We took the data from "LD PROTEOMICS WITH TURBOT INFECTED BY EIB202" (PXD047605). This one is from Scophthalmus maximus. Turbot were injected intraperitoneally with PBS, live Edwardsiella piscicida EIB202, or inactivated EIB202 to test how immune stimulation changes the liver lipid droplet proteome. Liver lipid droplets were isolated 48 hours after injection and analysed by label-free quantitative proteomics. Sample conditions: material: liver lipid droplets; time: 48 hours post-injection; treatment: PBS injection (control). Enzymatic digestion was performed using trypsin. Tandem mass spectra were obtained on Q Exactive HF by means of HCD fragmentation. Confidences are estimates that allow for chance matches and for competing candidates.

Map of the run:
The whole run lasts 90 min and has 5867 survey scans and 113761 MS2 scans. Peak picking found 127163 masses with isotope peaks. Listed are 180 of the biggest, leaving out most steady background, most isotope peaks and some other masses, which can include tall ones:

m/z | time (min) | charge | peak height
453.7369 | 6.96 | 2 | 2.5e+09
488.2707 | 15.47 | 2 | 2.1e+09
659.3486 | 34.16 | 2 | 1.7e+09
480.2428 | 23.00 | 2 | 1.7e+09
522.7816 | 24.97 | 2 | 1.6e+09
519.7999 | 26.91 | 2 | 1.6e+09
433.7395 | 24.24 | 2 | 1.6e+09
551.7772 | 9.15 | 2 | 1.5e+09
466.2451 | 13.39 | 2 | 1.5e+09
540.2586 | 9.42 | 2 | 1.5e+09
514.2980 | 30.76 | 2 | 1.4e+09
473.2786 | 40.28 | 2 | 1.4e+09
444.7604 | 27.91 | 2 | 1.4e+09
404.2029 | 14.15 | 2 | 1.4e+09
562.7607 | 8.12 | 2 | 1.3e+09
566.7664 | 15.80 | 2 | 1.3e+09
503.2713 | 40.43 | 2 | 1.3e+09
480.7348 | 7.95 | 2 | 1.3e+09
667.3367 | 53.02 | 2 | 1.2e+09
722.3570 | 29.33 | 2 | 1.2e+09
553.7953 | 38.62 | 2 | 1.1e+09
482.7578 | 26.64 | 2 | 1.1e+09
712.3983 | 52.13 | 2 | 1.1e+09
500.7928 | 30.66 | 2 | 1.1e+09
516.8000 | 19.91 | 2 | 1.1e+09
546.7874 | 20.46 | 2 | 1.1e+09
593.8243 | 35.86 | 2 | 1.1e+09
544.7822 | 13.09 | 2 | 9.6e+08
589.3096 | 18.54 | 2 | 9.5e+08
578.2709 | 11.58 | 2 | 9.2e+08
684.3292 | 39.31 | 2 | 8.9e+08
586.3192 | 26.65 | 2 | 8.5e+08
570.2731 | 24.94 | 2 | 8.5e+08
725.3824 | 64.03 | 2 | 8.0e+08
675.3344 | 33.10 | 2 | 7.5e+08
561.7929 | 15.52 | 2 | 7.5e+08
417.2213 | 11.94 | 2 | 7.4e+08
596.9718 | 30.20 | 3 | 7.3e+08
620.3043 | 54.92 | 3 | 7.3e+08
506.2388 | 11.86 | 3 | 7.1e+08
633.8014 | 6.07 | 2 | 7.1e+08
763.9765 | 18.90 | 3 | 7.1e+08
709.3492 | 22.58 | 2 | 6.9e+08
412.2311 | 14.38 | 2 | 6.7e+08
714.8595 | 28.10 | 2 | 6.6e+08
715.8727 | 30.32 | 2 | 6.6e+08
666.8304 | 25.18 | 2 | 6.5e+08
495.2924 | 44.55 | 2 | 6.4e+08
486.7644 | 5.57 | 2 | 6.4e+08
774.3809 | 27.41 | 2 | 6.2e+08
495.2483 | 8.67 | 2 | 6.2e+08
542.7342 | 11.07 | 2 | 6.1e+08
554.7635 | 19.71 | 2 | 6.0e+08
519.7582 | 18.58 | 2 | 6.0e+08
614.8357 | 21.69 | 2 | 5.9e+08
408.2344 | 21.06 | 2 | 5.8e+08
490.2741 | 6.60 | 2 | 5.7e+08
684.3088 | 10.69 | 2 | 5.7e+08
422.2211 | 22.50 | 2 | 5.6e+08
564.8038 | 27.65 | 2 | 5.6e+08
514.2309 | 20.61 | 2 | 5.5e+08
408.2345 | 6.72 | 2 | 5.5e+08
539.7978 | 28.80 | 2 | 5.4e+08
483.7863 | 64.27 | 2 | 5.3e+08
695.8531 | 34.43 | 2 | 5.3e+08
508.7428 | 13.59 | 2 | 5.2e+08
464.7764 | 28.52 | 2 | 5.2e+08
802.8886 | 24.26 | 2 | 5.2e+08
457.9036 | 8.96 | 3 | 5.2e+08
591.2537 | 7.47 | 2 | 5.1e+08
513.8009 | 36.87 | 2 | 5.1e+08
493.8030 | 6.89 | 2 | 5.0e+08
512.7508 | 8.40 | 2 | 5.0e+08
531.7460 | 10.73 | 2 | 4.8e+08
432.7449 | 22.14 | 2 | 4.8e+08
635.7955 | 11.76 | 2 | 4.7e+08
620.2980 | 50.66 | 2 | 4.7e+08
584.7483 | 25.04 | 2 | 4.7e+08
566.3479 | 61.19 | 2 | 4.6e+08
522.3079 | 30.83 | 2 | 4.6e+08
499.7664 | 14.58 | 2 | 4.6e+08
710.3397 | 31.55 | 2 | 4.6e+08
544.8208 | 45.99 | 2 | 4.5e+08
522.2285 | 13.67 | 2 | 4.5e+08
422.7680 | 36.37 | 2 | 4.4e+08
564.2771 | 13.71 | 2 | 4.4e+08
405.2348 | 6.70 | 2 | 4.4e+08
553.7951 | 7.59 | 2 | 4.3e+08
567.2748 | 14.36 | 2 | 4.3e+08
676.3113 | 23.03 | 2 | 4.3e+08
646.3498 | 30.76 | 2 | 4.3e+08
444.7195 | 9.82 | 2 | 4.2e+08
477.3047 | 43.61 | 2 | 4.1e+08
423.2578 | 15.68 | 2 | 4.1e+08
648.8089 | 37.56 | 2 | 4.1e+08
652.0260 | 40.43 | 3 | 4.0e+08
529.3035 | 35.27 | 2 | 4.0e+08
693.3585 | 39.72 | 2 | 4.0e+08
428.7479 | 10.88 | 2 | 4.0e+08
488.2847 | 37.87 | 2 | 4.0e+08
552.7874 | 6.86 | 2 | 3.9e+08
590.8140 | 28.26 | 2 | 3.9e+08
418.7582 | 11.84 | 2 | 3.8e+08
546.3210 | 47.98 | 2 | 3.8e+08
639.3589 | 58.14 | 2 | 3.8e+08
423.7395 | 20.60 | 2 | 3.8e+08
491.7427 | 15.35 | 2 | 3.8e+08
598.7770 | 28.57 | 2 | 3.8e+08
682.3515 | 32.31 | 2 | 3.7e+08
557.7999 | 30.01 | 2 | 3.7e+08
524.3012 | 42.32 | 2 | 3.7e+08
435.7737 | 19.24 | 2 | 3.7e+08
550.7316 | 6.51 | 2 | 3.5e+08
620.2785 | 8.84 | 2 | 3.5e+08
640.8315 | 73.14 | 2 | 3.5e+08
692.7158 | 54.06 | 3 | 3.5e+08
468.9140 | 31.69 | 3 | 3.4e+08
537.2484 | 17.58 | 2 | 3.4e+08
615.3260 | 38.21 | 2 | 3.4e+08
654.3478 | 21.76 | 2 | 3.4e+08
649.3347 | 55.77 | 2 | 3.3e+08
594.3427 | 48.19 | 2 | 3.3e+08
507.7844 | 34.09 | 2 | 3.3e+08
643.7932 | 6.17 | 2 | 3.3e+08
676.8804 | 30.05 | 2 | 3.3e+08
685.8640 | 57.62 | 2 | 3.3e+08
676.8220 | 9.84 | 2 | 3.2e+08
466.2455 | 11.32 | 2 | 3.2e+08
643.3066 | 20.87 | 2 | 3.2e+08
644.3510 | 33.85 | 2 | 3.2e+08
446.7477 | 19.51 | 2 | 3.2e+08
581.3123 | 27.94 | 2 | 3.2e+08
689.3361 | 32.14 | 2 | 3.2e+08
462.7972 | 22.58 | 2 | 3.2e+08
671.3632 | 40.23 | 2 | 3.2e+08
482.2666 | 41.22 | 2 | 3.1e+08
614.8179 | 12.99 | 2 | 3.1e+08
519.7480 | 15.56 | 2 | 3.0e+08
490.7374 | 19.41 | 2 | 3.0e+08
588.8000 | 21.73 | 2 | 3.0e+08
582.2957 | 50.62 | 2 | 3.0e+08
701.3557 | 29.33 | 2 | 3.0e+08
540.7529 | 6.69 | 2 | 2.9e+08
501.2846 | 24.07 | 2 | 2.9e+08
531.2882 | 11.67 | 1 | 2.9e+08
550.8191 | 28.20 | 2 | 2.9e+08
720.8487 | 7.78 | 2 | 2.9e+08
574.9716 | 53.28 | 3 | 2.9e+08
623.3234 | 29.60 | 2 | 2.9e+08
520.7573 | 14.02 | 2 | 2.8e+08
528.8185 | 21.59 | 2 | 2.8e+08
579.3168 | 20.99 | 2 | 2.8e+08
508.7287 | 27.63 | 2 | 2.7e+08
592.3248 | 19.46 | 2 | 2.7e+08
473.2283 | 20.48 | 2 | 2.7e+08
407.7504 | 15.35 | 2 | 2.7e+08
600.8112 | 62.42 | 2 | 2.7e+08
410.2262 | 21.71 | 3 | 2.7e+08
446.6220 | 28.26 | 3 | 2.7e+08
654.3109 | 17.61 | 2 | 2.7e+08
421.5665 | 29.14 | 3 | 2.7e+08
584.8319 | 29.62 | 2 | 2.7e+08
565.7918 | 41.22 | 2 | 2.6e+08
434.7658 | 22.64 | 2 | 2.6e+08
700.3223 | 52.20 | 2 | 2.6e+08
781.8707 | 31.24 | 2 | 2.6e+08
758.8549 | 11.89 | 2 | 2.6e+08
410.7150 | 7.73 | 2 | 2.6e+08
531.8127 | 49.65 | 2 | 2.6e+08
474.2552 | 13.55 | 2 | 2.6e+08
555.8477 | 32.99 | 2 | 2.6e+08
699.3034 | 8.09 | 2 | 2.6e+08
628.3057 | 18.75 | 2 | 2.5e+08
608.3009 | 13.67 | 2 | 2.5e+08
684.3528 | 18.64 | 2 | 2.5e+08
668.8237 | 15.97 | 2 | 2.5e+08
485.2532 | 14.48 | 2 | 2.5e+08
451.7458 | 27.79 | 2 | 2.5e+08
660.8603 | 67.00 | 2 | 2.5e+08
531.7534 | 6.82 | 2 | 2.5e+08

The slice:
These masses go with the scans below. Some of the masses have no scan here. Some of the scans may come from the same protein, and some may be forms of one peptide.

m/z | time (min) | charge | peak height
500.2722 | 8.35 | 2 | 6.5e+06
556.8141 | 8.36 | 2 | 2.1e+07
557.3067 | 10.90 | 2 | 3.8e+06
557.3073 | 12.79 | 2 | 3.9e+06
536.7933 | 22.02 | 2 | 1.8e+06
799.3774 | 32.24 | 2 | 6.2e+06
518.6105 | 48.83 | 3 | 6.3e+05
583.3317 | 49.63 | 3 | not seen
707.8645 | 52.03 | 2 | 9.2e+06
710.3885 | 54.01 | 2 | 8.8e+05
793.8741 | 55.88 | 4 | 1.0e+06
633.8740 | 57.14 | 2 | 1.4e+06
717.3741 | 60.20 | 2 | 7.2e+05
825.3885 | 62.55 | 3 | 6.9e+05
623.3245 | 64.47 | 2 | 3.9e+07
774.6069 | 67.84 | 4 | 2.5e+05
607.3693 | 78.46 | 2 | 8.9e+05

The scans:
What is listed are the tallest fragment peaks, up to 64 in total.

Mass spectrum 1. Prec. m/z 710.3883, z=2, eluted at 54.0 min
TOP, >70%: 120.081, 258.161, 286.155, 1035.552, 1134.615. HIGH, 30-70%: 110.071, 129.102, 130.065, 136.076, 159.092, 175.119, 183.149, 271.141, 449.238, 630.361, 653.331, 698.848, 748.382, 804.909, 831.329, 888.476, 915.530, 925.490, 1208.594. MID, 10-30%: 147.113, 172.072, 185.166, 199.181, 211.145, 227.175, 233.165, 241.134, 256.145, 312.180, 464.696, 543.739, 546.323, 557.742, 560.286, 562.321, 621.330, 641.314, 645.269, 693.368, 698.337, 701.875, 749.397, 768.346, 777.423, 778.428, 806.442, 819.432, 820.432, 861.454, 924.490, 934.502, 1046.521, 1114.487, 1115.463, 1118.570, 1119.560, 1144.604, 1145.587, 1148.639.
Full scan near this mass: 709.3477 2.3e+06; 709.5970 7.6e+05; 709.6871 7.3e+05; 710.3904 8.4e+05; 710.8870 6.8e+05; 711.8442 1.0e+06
Proposed sequence: WVVFNEVVQTAK (high, 90%)
Annotated peaks:
| m/z | ion |
|---|---|
| 120.081 | F immonium |
| 129.102 | y1-H2O |
| 147.113 | y1 |
| 159.092 | W immonium |
| 258.161 | a2 |
| 286.155 | b2 |
| 546.323 | y5 |
| 701.875 | precursor-NH3 2+ |
| 888.476 | y8 |
| 1035.552 | y9 |
| 1134.615 | y10 |
Likely co-fragmented peptide: M[Oxidation]REPDEGPWLLVNYGNQAWLHHR/4 at m/z 709.35, with y1 175.119, y2 312.180, y3 449.238, y4 562.321, b5 645.269, y6 819.432, b7 831.329

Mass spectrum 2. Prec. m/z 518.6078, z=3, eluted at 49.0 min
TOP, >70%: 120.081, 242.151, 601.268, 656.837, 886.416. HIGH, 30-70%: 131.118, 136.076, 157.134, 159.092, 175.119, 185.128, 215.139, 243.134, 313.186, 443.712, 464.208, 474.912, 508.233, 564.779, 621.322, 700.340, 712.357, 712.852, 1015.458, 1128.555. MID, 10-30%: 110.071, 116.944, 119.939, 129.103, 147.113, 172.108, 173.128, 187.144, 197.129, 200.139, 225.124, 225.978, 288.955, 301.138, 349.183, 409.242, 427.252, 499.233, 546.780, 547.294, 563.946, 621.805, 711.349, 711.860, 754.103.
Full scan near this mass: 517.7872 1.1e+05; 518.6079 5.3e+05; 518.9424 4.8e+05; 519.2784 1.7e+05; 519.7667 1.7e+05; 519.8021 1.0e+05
Proposed sequence: IQALLEWVHDSSR (very high, 99%)
Annotated peaks:
| m/z | ion |
|---|---|
| 110.071 | H immonium |
| 157.134 | internal AL-CO |
| 159.092 | W immonium |
| 175.119 | y1 |
| 185.128 | internal AL |
| 215.139 | internal LE-CO |
| 225.124 | b2-NH3 |
| 242.151 | b2 |
| 243.134 | internal LE |
| 301.138 | y5 2+ |
| 313.186 | b3 |
| 349.183 | y3 |
| 409.242 | b4-NH3 |
| 427.252 | internal ALLE |
| 443.712 | y7 2+ |
| 464.208 | y4 |
| 499.233 | y8-H2O 2+ |
| 508.233 | y8 2+ |
| 564.779 | y9 2+ |
| 601.268 | y5 |
| 621.322 | y10 2+ |
| 656.837 | y11 2+ |
| 700.340 | y6 |
| 711.860 | y12-H2O 2+ |
| 712.357 | y12-NH3 2+ |
| 712.852 | y12-NH3 2+ iso1 |
| 886.416 | y7 |
| 1015.458 | y8 |
| 1128.555 | y9 |

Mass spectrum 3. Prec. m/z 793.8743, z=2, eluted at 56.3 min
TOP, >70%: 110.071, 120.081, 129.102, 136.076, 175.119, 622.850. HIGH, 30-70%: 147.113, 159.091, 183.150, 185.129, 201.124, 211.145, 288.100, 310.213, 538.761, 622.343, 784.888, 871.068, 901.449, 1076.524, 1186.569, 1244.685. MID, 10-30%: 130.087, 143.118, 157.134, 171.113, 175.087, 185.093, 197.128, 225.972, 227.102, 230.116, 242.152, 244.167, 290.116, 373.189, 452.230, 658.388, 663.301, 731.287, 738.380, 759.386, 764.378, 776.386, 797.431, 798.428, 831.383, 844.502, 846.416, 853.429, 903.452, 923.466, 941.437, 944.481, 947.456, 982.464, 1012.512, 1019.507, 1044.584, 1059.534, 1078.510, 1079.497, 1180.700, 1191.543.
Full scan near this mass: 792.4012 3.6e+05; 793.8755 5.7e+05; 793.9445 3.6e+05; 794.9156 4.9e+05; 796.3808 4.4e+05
Proposed sequence: no peptide assigned

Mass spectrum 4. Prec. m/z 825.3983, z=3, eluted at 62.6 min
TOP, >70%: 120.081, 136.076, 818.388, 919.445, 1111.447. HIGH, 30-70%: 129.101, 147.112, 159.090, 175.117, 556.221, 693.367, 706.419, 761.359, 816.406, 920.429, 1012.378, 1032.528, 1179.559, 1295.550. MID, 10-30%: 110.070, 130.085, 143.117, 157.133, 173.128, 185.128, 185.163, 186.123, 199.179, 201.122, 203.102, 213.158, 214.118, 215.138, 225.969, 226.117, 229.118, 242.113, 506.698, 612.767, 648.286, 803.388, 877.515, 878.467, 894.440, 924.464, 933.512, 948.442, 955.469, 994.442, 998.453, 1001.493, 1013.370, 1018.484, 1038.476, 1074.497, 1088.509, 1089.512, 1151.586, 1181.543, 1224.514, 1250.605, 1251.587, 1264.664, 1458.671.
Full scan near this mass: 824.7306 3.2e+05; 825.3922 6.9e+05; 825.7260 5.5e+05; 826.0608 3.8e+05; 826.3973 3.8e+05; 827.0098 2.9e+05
Proposed sequence: IHETEDDGDVLAFLTGQEEVEK (high, 90%)
Annotated peaks:
| m/z | ion |
|---|---|
| 110.070 | H immonium |
| 120.081 | F immonium |
| 129.101 | y1-H2O |
| 130.085 | y1-NH3 |
| 147.112 | y1 |
| 157.133 | internal LA-CO |
| 185.128 | internal LA |
| 185.163 | internal VL-CO |
| 201.122 | internal EV-CO |
| 213.158 | internal VL |
| 215.138 | internal LT |
| 229.118 | internal EV |
| 506.698 | b9 2+ |
| 556.221 | b10 2+ |
| 612.767 | b11 2+ |
| 648.286 | b12 2+ |
| 761.359 | y6 |
| 818.388 | y7 |
| 919.445 | y8 |
| 1012.378 | b9 |
| 1032.528 | y9 |
| 1111.447 | b10 |
| 1179.559 | y10 |
| 1224.514 | b11 |
| 1250.605 | y11 |
| 1295.550 | b12 |

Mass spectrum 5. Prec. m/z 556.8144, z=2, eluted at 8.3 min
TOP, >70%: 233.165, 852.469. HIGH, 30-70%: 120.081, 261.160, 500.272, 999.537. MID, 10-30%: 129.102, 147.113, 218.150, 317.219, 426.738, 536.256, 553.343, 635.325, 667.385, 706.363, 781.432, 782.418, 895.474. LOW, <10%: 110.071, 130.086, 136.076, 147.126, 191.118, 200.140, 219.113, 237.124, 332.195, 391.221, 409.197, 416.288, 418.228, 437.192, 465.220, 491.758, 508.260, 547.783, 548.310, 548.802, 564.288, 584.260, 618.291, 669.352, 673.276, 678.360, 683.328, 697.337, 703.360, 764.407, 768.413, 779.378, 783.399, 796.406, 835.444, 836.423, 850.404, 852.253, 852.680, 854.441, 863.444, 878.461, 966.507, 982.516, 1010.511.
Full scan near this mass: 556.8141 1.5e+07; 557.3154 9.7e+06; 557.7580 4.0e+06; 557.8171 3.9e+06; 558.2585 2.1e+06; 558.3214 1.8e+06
Proposed sequence: IFANNHVVAK (very high, 99%)
Annotated peaks:
| m/z | ion |
|---|---|
| 110.071 | H immonium |
| 120.081 | F immonium |
| 129.102 | y1-H2O |
| 130.086 | y1-NH3 |
| 147.113 | y1 |
| 191.118 | internal FA-CO |
| 200.140 | y2-H2O |
| 218.150 | y2 |
| 219.113 | internal FA |
| 233.165 | a2 |
| 261.160 | b2 |
| 317.219 | y3 |
| 332.195 | b3 |
| 391.221 | y7 2+ |
| 416.288 | y4 |
| 418.228 | y8-NH3 2+ |
| 426.738 | y8 2+ |
| 437.192 | internal ANNH |
| 465.220 | internal NNHV |
| 491.758 | y9-NH3 2+ |
| 500.272 | y9 2+ |
| 548.310 | precursor-NH3 2+ |
| 553.343 | y5 |
| 667.385 | y6 |
| 697.337 | b6 |
| 764.407 | y7-NH3 |
| 768.413 | a7 |
| 779.378 | b7-NH3 |
| 781.432 | y7 |
| 796.406 | b7 |
| 835.444 | y8-NH3 |
| 852.469 | y8 |
| 878.461 | b8-NH3 |
| 895.474 | b8 |
| 966.507 | b9 |
| 982.516 | y9-NH3 |
| 999.537 | y9 |

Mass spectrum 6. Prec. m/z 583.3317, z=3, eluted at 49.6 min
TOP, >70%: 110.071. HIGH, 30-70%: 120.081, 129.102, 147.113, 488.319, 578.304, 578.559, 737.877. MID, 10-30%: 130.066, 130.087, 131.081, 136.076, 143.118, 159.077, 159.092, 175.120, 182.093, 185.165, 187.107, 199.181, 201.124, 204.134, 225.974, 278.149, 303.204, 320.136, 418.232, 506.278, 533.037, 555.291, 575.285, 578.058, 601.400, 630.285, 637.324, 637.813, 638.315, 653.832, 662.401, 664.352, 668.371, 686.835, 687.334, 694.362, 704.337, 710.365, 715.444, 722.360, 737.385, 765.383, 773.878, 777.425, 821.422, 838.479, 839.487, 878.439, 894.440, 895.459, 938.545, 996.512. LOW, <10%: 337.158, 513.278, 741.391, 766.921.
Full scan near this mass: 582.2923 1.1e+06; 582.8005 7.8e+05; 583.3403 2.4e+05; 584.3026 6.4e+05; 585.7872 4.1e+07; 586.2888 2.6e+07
Proposed sequence: GALHLAVDQQNLSLLR (high, 85%)
Annotated peaks:
| m/z | ion |
|---|---|
| 110.071 | H immonium |
| 175.120 | y1 |
| 488.319 | y4 |
| 601.400 | y5 |
| 662.401 | b7 |
| 715.444 | y6 |
| 777.425 | b8 |
Likely co-fragmented peptide: QAHPDKEWFHLVGLIHDVGK/4 at m/z 582.31, with y1 147.113, y2 204.134, y3 303.204, y4 418.232, y5 555.291, y6 668.371, y8 838.479

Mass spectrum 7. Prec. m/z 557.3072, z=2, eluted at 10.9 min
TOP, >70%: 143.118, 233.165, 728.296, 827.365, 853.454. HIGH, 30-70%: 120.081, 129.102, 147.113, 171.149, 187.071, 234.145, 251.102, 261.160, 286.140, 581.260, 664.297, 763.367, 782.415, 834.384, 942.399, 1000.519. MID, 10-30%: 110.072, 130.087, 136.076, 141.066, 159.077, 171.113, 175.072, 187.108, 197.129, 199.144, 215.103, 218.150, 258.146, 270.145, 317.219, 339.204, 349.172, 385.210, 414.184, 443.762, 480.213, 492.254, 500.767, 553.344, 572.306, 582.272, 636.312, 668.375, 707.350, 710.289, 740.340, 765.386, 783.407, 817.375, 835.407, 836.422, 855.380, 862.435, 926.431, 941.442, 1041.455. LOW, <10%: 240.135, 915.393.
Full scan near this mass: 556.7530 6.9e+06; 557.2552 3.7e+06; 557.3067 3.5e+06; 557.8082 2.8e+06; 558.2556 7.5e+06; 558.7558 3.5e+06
Relative to scan 5, this peptide measures about 0.99 Da heavier. The peaks in common include scan 5's b2, y1, y2, y3 and y5. Shifted by that mass, divided by the ion's charge: that scan's y6 to 668.375, y7 to 782.415, y8 to 853.454, y9 to 1000.519, y9 2+ to 500.767.
Proposed sequence: IFANN[Deamidated]HVVAK (very high, 98%)
Annotated peaks:
| m/z | ion |
|---|---|
| 110.072 | H immonium |
| 120.081 | F immonium |
| 129.102 | y1-H2O |
| 130.087 | y1-NH3 |
| 147.113 | y1 |
| 218.150 | y2 |
| 233.165 | a2 |
| 261.160 | b2 |
| 317.219 | y3 |
| 492.254 | y9-NH3 2+ |
| 500.767 | y9 2+ |
| 553.344 | y5 |
| 668.375 | y6 |
| 765.386 | y7-NH3 |
| 782.415 | y7 |
| 836.422 | y8-NH3 |
| 853.454 | y8 |
| 1000.519 | y9 |

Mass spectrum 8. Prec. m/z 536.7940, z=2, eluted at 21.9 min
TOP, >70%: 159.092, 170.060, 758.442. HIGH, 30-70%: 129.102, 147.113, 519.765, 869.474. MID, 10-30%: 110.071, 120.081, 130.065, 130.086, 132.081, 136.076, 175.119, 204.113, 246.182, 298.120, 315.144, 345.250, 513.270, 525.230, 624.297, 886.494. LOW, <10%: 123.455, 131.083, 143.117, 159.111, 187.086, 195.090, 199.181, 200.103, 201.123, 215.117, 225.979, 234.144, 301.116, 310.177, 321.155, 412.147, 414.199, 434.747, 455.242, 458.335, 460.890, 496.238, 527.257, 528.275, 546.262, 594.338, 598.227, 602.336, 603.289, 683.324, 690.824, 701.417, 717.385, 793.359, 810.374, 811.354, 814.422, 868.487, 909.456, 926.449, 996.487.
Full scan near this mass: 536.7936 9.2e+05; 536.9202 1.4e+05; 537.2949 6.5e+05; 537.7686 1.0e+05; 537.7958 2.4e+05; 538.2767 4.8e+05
Proposed sequence: WQGNEIVVK (very high, 99%)
Annotated peaks:
| m/z | ion |
|---|---|
| 129.102 | y1-H2O |
| 130.086 | y1-NH3 |
| 147.113 | y1 |
| 159.092 | W immonium |
| 246.182 | y2 |
| 298.120 | b2-NH3 |
| 301.116 | internal GNE |
| 315.144 | b2 |
| 345.250 | y3 |
| 414.199 | internal GNEI |
| 434.747 | y8-H2O 2+ |
| 458.335 | y4 |
| 528.275 | precursor-NH3 2+ |
| 598.227 | b5-NH3 |
| 701.417 | y6 |
| 758.442 | y7 |
| 810.374 | b7-NH3 |
| 868.487 | y8-H2O |
| 869.474 | y8-NH3 |
| 886.494 | y8 |
| 909.456 | b8-NH3 |

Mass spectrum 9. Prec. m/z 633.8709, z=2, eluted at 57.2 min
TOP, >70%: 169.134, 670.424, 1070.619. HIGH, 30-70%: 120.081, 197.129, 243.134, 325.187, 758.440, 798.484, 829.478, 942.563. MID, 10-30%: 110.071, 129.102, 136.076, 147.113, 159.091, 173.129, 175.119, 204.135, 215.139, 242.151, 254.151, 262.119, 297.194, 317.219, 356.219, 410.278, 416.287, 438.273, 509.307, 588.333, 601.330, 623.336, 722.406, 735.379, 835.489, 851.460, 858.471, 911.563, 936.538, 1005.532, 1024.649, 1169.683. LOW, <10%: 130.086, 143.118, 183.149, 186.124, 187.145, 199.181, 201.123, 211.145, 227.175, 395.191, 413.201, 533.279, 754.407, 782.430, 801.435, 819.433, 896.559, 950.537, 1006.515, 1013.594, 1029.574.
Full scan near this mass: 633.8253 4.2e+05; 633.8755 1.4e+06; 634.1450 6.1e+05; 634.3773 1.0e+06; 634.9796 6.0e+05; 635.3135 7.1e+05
Proposed sequence: unassigned
Part of the spectrum fits: ELLLQPVVISR/2 at m/z 633.89, with y1 175.119, b2 243.134, b3 356.219, y6 670.424, y7 798.484, y8 911.563, y9 1024.649

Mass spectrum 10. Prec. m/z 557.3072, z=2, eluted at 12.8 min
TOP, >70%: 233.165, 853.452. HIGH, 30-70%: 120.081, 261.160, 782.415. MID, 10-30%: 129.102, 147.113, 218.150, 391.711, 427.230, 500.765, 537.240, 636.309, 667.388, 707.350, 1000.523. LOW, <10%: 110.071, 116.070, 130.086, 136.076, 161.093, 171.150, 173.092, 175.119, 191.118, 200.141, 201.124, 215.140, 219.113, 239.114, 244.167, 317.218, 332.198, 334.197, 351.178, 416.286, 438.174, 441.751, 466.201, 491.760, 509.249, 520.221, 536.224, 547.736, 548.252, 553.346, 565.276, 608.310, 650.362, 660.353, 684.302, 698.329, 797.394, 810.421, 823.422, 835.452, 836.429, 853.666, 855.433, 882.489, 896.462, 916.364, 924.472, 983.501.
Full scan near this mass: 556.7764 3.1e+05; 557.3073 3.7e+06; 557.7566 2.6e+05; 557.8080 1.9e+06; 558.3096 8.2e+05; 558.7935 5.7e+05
The same precursor as scan 7, but 2 min later. A modification may sit on another residue here, which would move the fragments between the two sites. The peaks in common include that scan's y1, y2, y3, y5, y7, y8, y9 and y9 2+.
Proposed sequence: IFAN[Deamidated]NHVVAK (very high, 99%)
Annotated peaks:
| m/z | ion |
|---|---|
| 110.071 | H immonium |
| 120.081 | F immonium |
| 129.102 | y1-H2O |
| 130.086 | y1-NH3 |
| 147.113 | y1 |
| 191.118 | internal FA-CO |
| 200.141 | y2-H2O |
| 201.124 | y2-NH3 |
| 218.150 | y2 |
| 219.113 | internal FA |
| 233.165 | a2 |
| 261.160 | b2 |
| 317.218 | y3 |
| 332.198 | b3 |
| 334.197 | y6 2+ |
| 351.178 | internal NHV |
| 391.711 | y7 2+ |
| 416.286 | y4 |
| 427.230 | y8 2+ |
| 438.174 | internal AN[Deamidated]NH |
| 466.201 | internal N[Deamidated]NHV |
| 500.765 | y9 2+ |
| 553.346 | y5 |
| 650.362 | y6-NH3 |
| 667.388 | y6 |
| 698.329 | b6 |
| 782.415 | y7 |
| 797.394 | b7 |
| 836.429 | y8-NH3 |
| 853.452 | y8 |
| 896.462 | b8 |
| 983.501 | y9-NH3 |
| 1000.523 | y9 |

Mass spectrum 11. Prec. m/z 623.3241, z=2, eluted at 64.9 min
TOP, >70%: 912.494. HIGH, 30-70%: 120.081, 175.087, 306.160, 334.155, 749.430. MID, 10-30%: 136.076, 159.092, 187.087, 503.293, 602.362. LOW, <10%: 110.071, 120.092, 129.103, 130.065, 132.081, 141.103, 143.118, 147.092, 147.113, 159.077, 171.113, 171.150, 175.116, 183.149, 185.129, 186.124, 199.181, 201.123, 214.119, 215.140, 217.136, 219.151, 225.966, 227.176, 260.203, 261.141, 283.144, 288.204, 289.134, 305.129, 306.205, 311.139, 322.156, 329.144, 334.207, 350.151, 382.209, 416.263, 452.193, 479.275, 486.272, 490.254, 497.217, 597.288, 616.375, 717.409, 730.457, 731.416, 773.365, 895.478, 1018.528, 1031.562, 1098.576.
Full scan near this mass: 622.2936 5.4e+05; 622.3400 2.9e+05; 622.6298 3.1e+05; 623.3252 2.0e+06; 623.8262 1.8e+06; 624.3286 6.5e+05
Proposed sequence: FWYFVSQLR (very high, 99%)
Annotated peaks:
| m/z | ion |
|---|---|
| 120.081 | F immonium |
| 136.076 | Y immonium |
| 159.092 | W immonium |
| 175.116 | y1 |
| 283.144 | internal YF-CO |
| 288.204 | y2 |
| 306.160 | a2 |
| 311.139 | internal YF |
| 322.156 | internal WY-CO |
| 334.155 | b2 |
| 350.151 | internal WY |
| 416.263 | y3 |
| 486.272 | y4-NH3 |
| 497.217 | b3 |
| 503.293 | y4 |
| 602.362 | y5 |
| 731.416 | y6-H2O |
| 749.430 | y6 |
| 912.494 | y7 |
| 1098.576 | y8 |

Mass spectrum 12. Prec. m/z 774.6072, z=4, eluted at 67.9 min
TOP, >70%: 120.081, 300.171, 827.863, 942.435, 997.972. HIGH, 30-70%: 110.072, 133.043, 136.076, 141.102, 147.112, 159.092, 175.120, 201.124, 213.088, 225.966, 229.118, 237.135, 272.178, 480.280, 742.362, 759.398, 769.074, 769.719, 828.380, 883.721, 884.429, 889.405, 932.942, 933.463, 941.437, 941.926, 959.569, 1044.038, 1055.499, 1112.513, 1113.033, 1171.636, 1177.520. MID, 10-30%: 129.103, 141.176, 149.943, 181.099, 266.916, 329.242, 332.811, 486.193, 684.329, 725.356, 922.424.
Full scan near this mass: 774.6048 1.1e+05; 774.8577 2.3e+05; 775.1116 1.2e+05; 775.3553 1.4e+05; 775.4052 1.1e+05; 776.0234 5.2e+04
Proposed sequence: LWLDNTENDLNLGDDHGFSPLHWAC[Carbamidomethyl]R (high, 90%)
Annotated peaks:
| m/z | ion |
|---|---|
| 110.072 | H immonium |
| 120.081 | F immonium |
| 133.043 | C(cam) immonium |
| 159.092 | W immonium |
| 175.120 | y1 |
| 272.178 | a2 |
| 300.171 | b2 |
| 684.329 | y11 2+ |
| 725.356 | b6-H2O |
| 827.863 | y14 2+ |
| 922.424 | y7-NH3 |
| 941.437 | y16 2+ |
| 997.972 | y17 2+ |
| 1055.499 | y18 2+ |
| 1112.513 | y19 2+ |

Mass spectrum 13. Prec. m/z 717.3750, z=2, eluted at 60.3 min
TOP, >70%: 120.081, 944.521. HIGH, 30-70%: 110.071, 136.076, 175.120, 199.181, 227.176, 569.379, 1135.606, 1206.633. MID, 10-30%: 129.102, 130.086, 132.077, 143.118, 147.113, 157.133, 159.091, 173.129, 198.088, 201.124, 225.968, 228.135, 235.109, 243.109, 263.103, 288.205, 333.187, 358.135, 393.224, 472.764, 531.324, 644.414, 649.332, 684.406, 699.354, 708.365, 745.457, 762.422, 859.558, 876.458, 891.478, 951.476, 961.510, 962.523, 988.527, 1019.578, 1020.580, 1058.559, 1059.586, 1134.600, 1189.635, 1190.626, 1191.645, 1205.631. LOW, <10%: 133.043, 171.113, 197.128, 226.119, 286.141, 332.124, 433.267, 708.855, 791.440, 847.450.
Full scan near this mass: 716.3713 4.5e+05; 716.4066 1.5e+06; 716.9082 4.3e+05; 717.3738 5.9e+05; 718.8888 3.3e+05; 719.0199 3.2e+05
Proposed sequence: FDINPYDPAILR (high, 90%)
Annotated peaks:
| m/z | ion |
|---|---|
| 120.081 | F immonium |
| 136.076 | Y immonium |
| 175.120 | y1 |
| 235.109 | a2 |
| 263.103 | b2 |
| 288.205 | y2 |
| 472.764 | y8 2+ |
| 569.379 | y5 |
| 684.406 | y6 |
| 708.365 | precursor-H2O 2+ |
| 708.855 | precursor-NH3 2+ |
| 944.521 | y8 |
| 1058.559 | y9 |
Likely co-fragmented peptide: LLADC[Carbamidomethyl]LTIVVASR/2 at m/z 715.91, with b2 227.176, y3 333.187, y5 531.324, y6 644.414, y7 745.457

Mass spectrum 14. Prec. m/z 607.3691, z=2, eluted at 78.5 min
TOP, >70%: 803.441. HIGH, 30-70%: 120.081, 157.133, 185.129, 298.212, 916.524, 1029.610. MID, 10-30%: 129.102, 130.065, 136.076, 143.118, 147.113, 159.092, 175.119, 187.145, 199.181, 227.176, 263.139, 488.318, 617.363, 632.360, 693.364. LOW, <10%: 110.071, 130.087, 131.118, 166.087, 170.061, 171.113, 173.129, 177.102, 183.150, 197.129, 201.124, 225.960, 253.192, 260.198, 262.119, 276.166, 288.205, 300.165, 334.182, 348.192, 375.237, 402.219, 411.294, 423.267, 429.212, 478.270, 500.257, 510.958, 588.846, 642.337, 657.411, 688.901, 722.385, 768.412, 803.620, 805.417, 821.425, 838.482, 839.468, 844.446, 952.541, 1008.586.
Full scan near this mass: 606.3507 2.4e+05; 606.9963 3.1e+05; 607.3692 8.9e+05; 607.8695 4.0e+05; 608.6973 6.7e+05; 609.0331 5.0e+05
Proposed sequence: AILLWELVTR (very high, 99%)
Annotated peaks:
| m/z | ion |
|---|---|
| 157.133 | a2 |
| 159.092 | W immonium |
| 173.129 | internal VT-CO |
| 175.119 | y1 |
| 185.129 | b2 |
| 199.181 | internal IL-CO |
| 201.124 | internal VT |
| 227.176 | internal IL |
| 276.166 | y2 |
| 298.212 | b3 |
| 375.237 | y3 |
| 402.219 | y6 2+ |
| 411.294 | b4 |
| 429.212 | internal LWE |
| 488.318 | y4 |
| 617.363 | y5 |
| 803.441 | y6 |
| 916.524 | y7 |
| 1029.610 | y8 |

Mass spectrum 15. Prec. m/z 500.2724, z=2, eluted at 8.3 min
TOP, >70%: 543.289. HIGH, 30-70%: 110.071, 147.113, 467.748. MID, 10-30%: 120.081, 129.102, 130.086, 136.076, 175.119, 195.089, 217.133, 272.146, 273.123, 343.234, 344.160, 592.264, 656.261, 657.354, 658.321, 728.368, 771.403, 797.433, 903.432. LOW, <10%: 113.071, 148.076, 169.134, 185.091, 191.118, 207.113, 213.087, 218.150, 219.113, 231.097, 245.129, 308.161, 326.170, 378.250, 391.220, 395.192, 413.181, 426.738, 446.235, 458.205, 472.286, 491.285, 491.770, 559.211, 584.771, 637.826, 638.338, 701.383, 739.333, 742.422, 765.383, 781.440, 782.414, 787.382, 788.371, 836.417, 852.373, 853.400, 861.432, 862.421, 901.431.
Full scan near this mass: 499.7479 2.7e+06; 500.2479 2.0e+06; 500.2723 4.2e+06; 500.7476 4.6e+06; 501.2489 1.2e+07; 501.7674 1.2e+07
Relative to scan 5, this peptide measures about 113.08 Da lighter. The two peak together, so the shorter may have broken off the longer in the ion source. Shared peaks include scan 5's y1, y2, y7, y7 2+ and y8 2+. Shifted by that mass: scan 5's b3 to 219.113 (b2 here).
Proposed sequence: FANNHVVAK (high, 95%)
Annotated peaks:
| m/z | ion |
|---|---|
| 110.071 | H immonium |
| 120.081 | F immonium |
| 129.102 | y1-H2O |
| 130.086 | y1-NH3 |
| 147.113 | y1 |
| 191.118 | a2 |
| 218.150 | y2 |
| 219.113 | b2 |
| 391.220 | y7 2+ |
| 426.738 | y8 2+ |
| 781.440 | y7 |

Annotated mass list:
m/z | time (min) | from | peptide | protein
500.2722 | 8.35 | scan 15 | FANNHVVAK | rpl18a
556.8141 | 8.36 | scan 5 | IFANNHVVAK | rpl18a
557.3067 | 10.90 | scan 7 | IFANN[Deamidated]HVVAK | rpl18a
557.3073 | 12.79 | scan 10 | IFAN[Deamidated]NHVVAK | rpl18a
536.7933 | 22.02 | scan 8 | WQGNEIVVK | Scaffold protein ILK (A0A8D2ZUM8)
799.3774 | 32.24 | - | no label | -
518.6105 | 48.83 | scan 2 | IQALLEWVHDSSR | Dual E2 ubiquitin-conjugating enzyme/E3 ubiquitin-protein ligase BIRC6 (A0A2U9CD20)
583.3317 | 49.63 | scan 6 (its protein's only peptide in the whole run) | GALHLAVDQQNLSLLR | NF-kappa-B inhibitor alpha (A0A2U9CQ52) (rests on one peptide)
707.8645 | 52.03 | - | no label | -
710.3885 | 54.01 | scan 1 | WVVFNEVVQTAK | RNA helicase (A0A6A4SLT5)
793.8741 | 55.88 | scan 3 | no label | -
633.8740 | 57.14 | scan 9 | no label | -
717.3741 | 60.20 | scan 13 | FDINPYDPAILR | Dual E2 ubiquitin-conjugating enzyme/E3 ubiquitin-protein ligase BIRC6 (A0A2U9CD20)
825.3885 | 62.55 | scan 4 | IHETEDDGDVLAFLTGQEEVEK | RNA helicase (A0A6A4SLT5)
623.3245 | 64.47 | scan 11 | FWYFVSQLR | rpl18a
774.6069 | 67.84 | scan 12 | LWLDNTENDLNLGDDHGFSPLHWAC[Carbamidomethyl]R | a variant or close relative of Scaffold protein ILK (A0A8D2ZUM8)
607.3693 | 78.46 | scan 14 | AILLWELVTR | Scaffold protein ILK (A0A8D2ZUM8)

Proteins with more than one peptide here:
- Scans 1 and 4: 2 peptides of RNA helicase (F2P81_011488, A0A6A4SLT5). These scans cover residues 259-280 and 643-654 of its 877 residues.
- Scans 2 and 13: 2 peptides of Dual E2 ubiquitin-conjugating enzyme/E3 ubiquitin-protein ligase BIRC6 (SMAX5B_008528, A0A2U9CD20). These scans cover residues 387-398 and 3482-3494 of its 4938 residues.
- Scans 5, 7, 10, 11 and 15: 3 peptides of Large ribosomal subunit protein eL20 (rpl18a, A0A8D3DU90). These scans cover residues 32-41 and 44-52 of its 202 residues.
- Scans 8, 12 and 14: 3 peptides of Scaffold protein ILK (LOC118299001, A0A8D2ZUM8) or of its close relatives.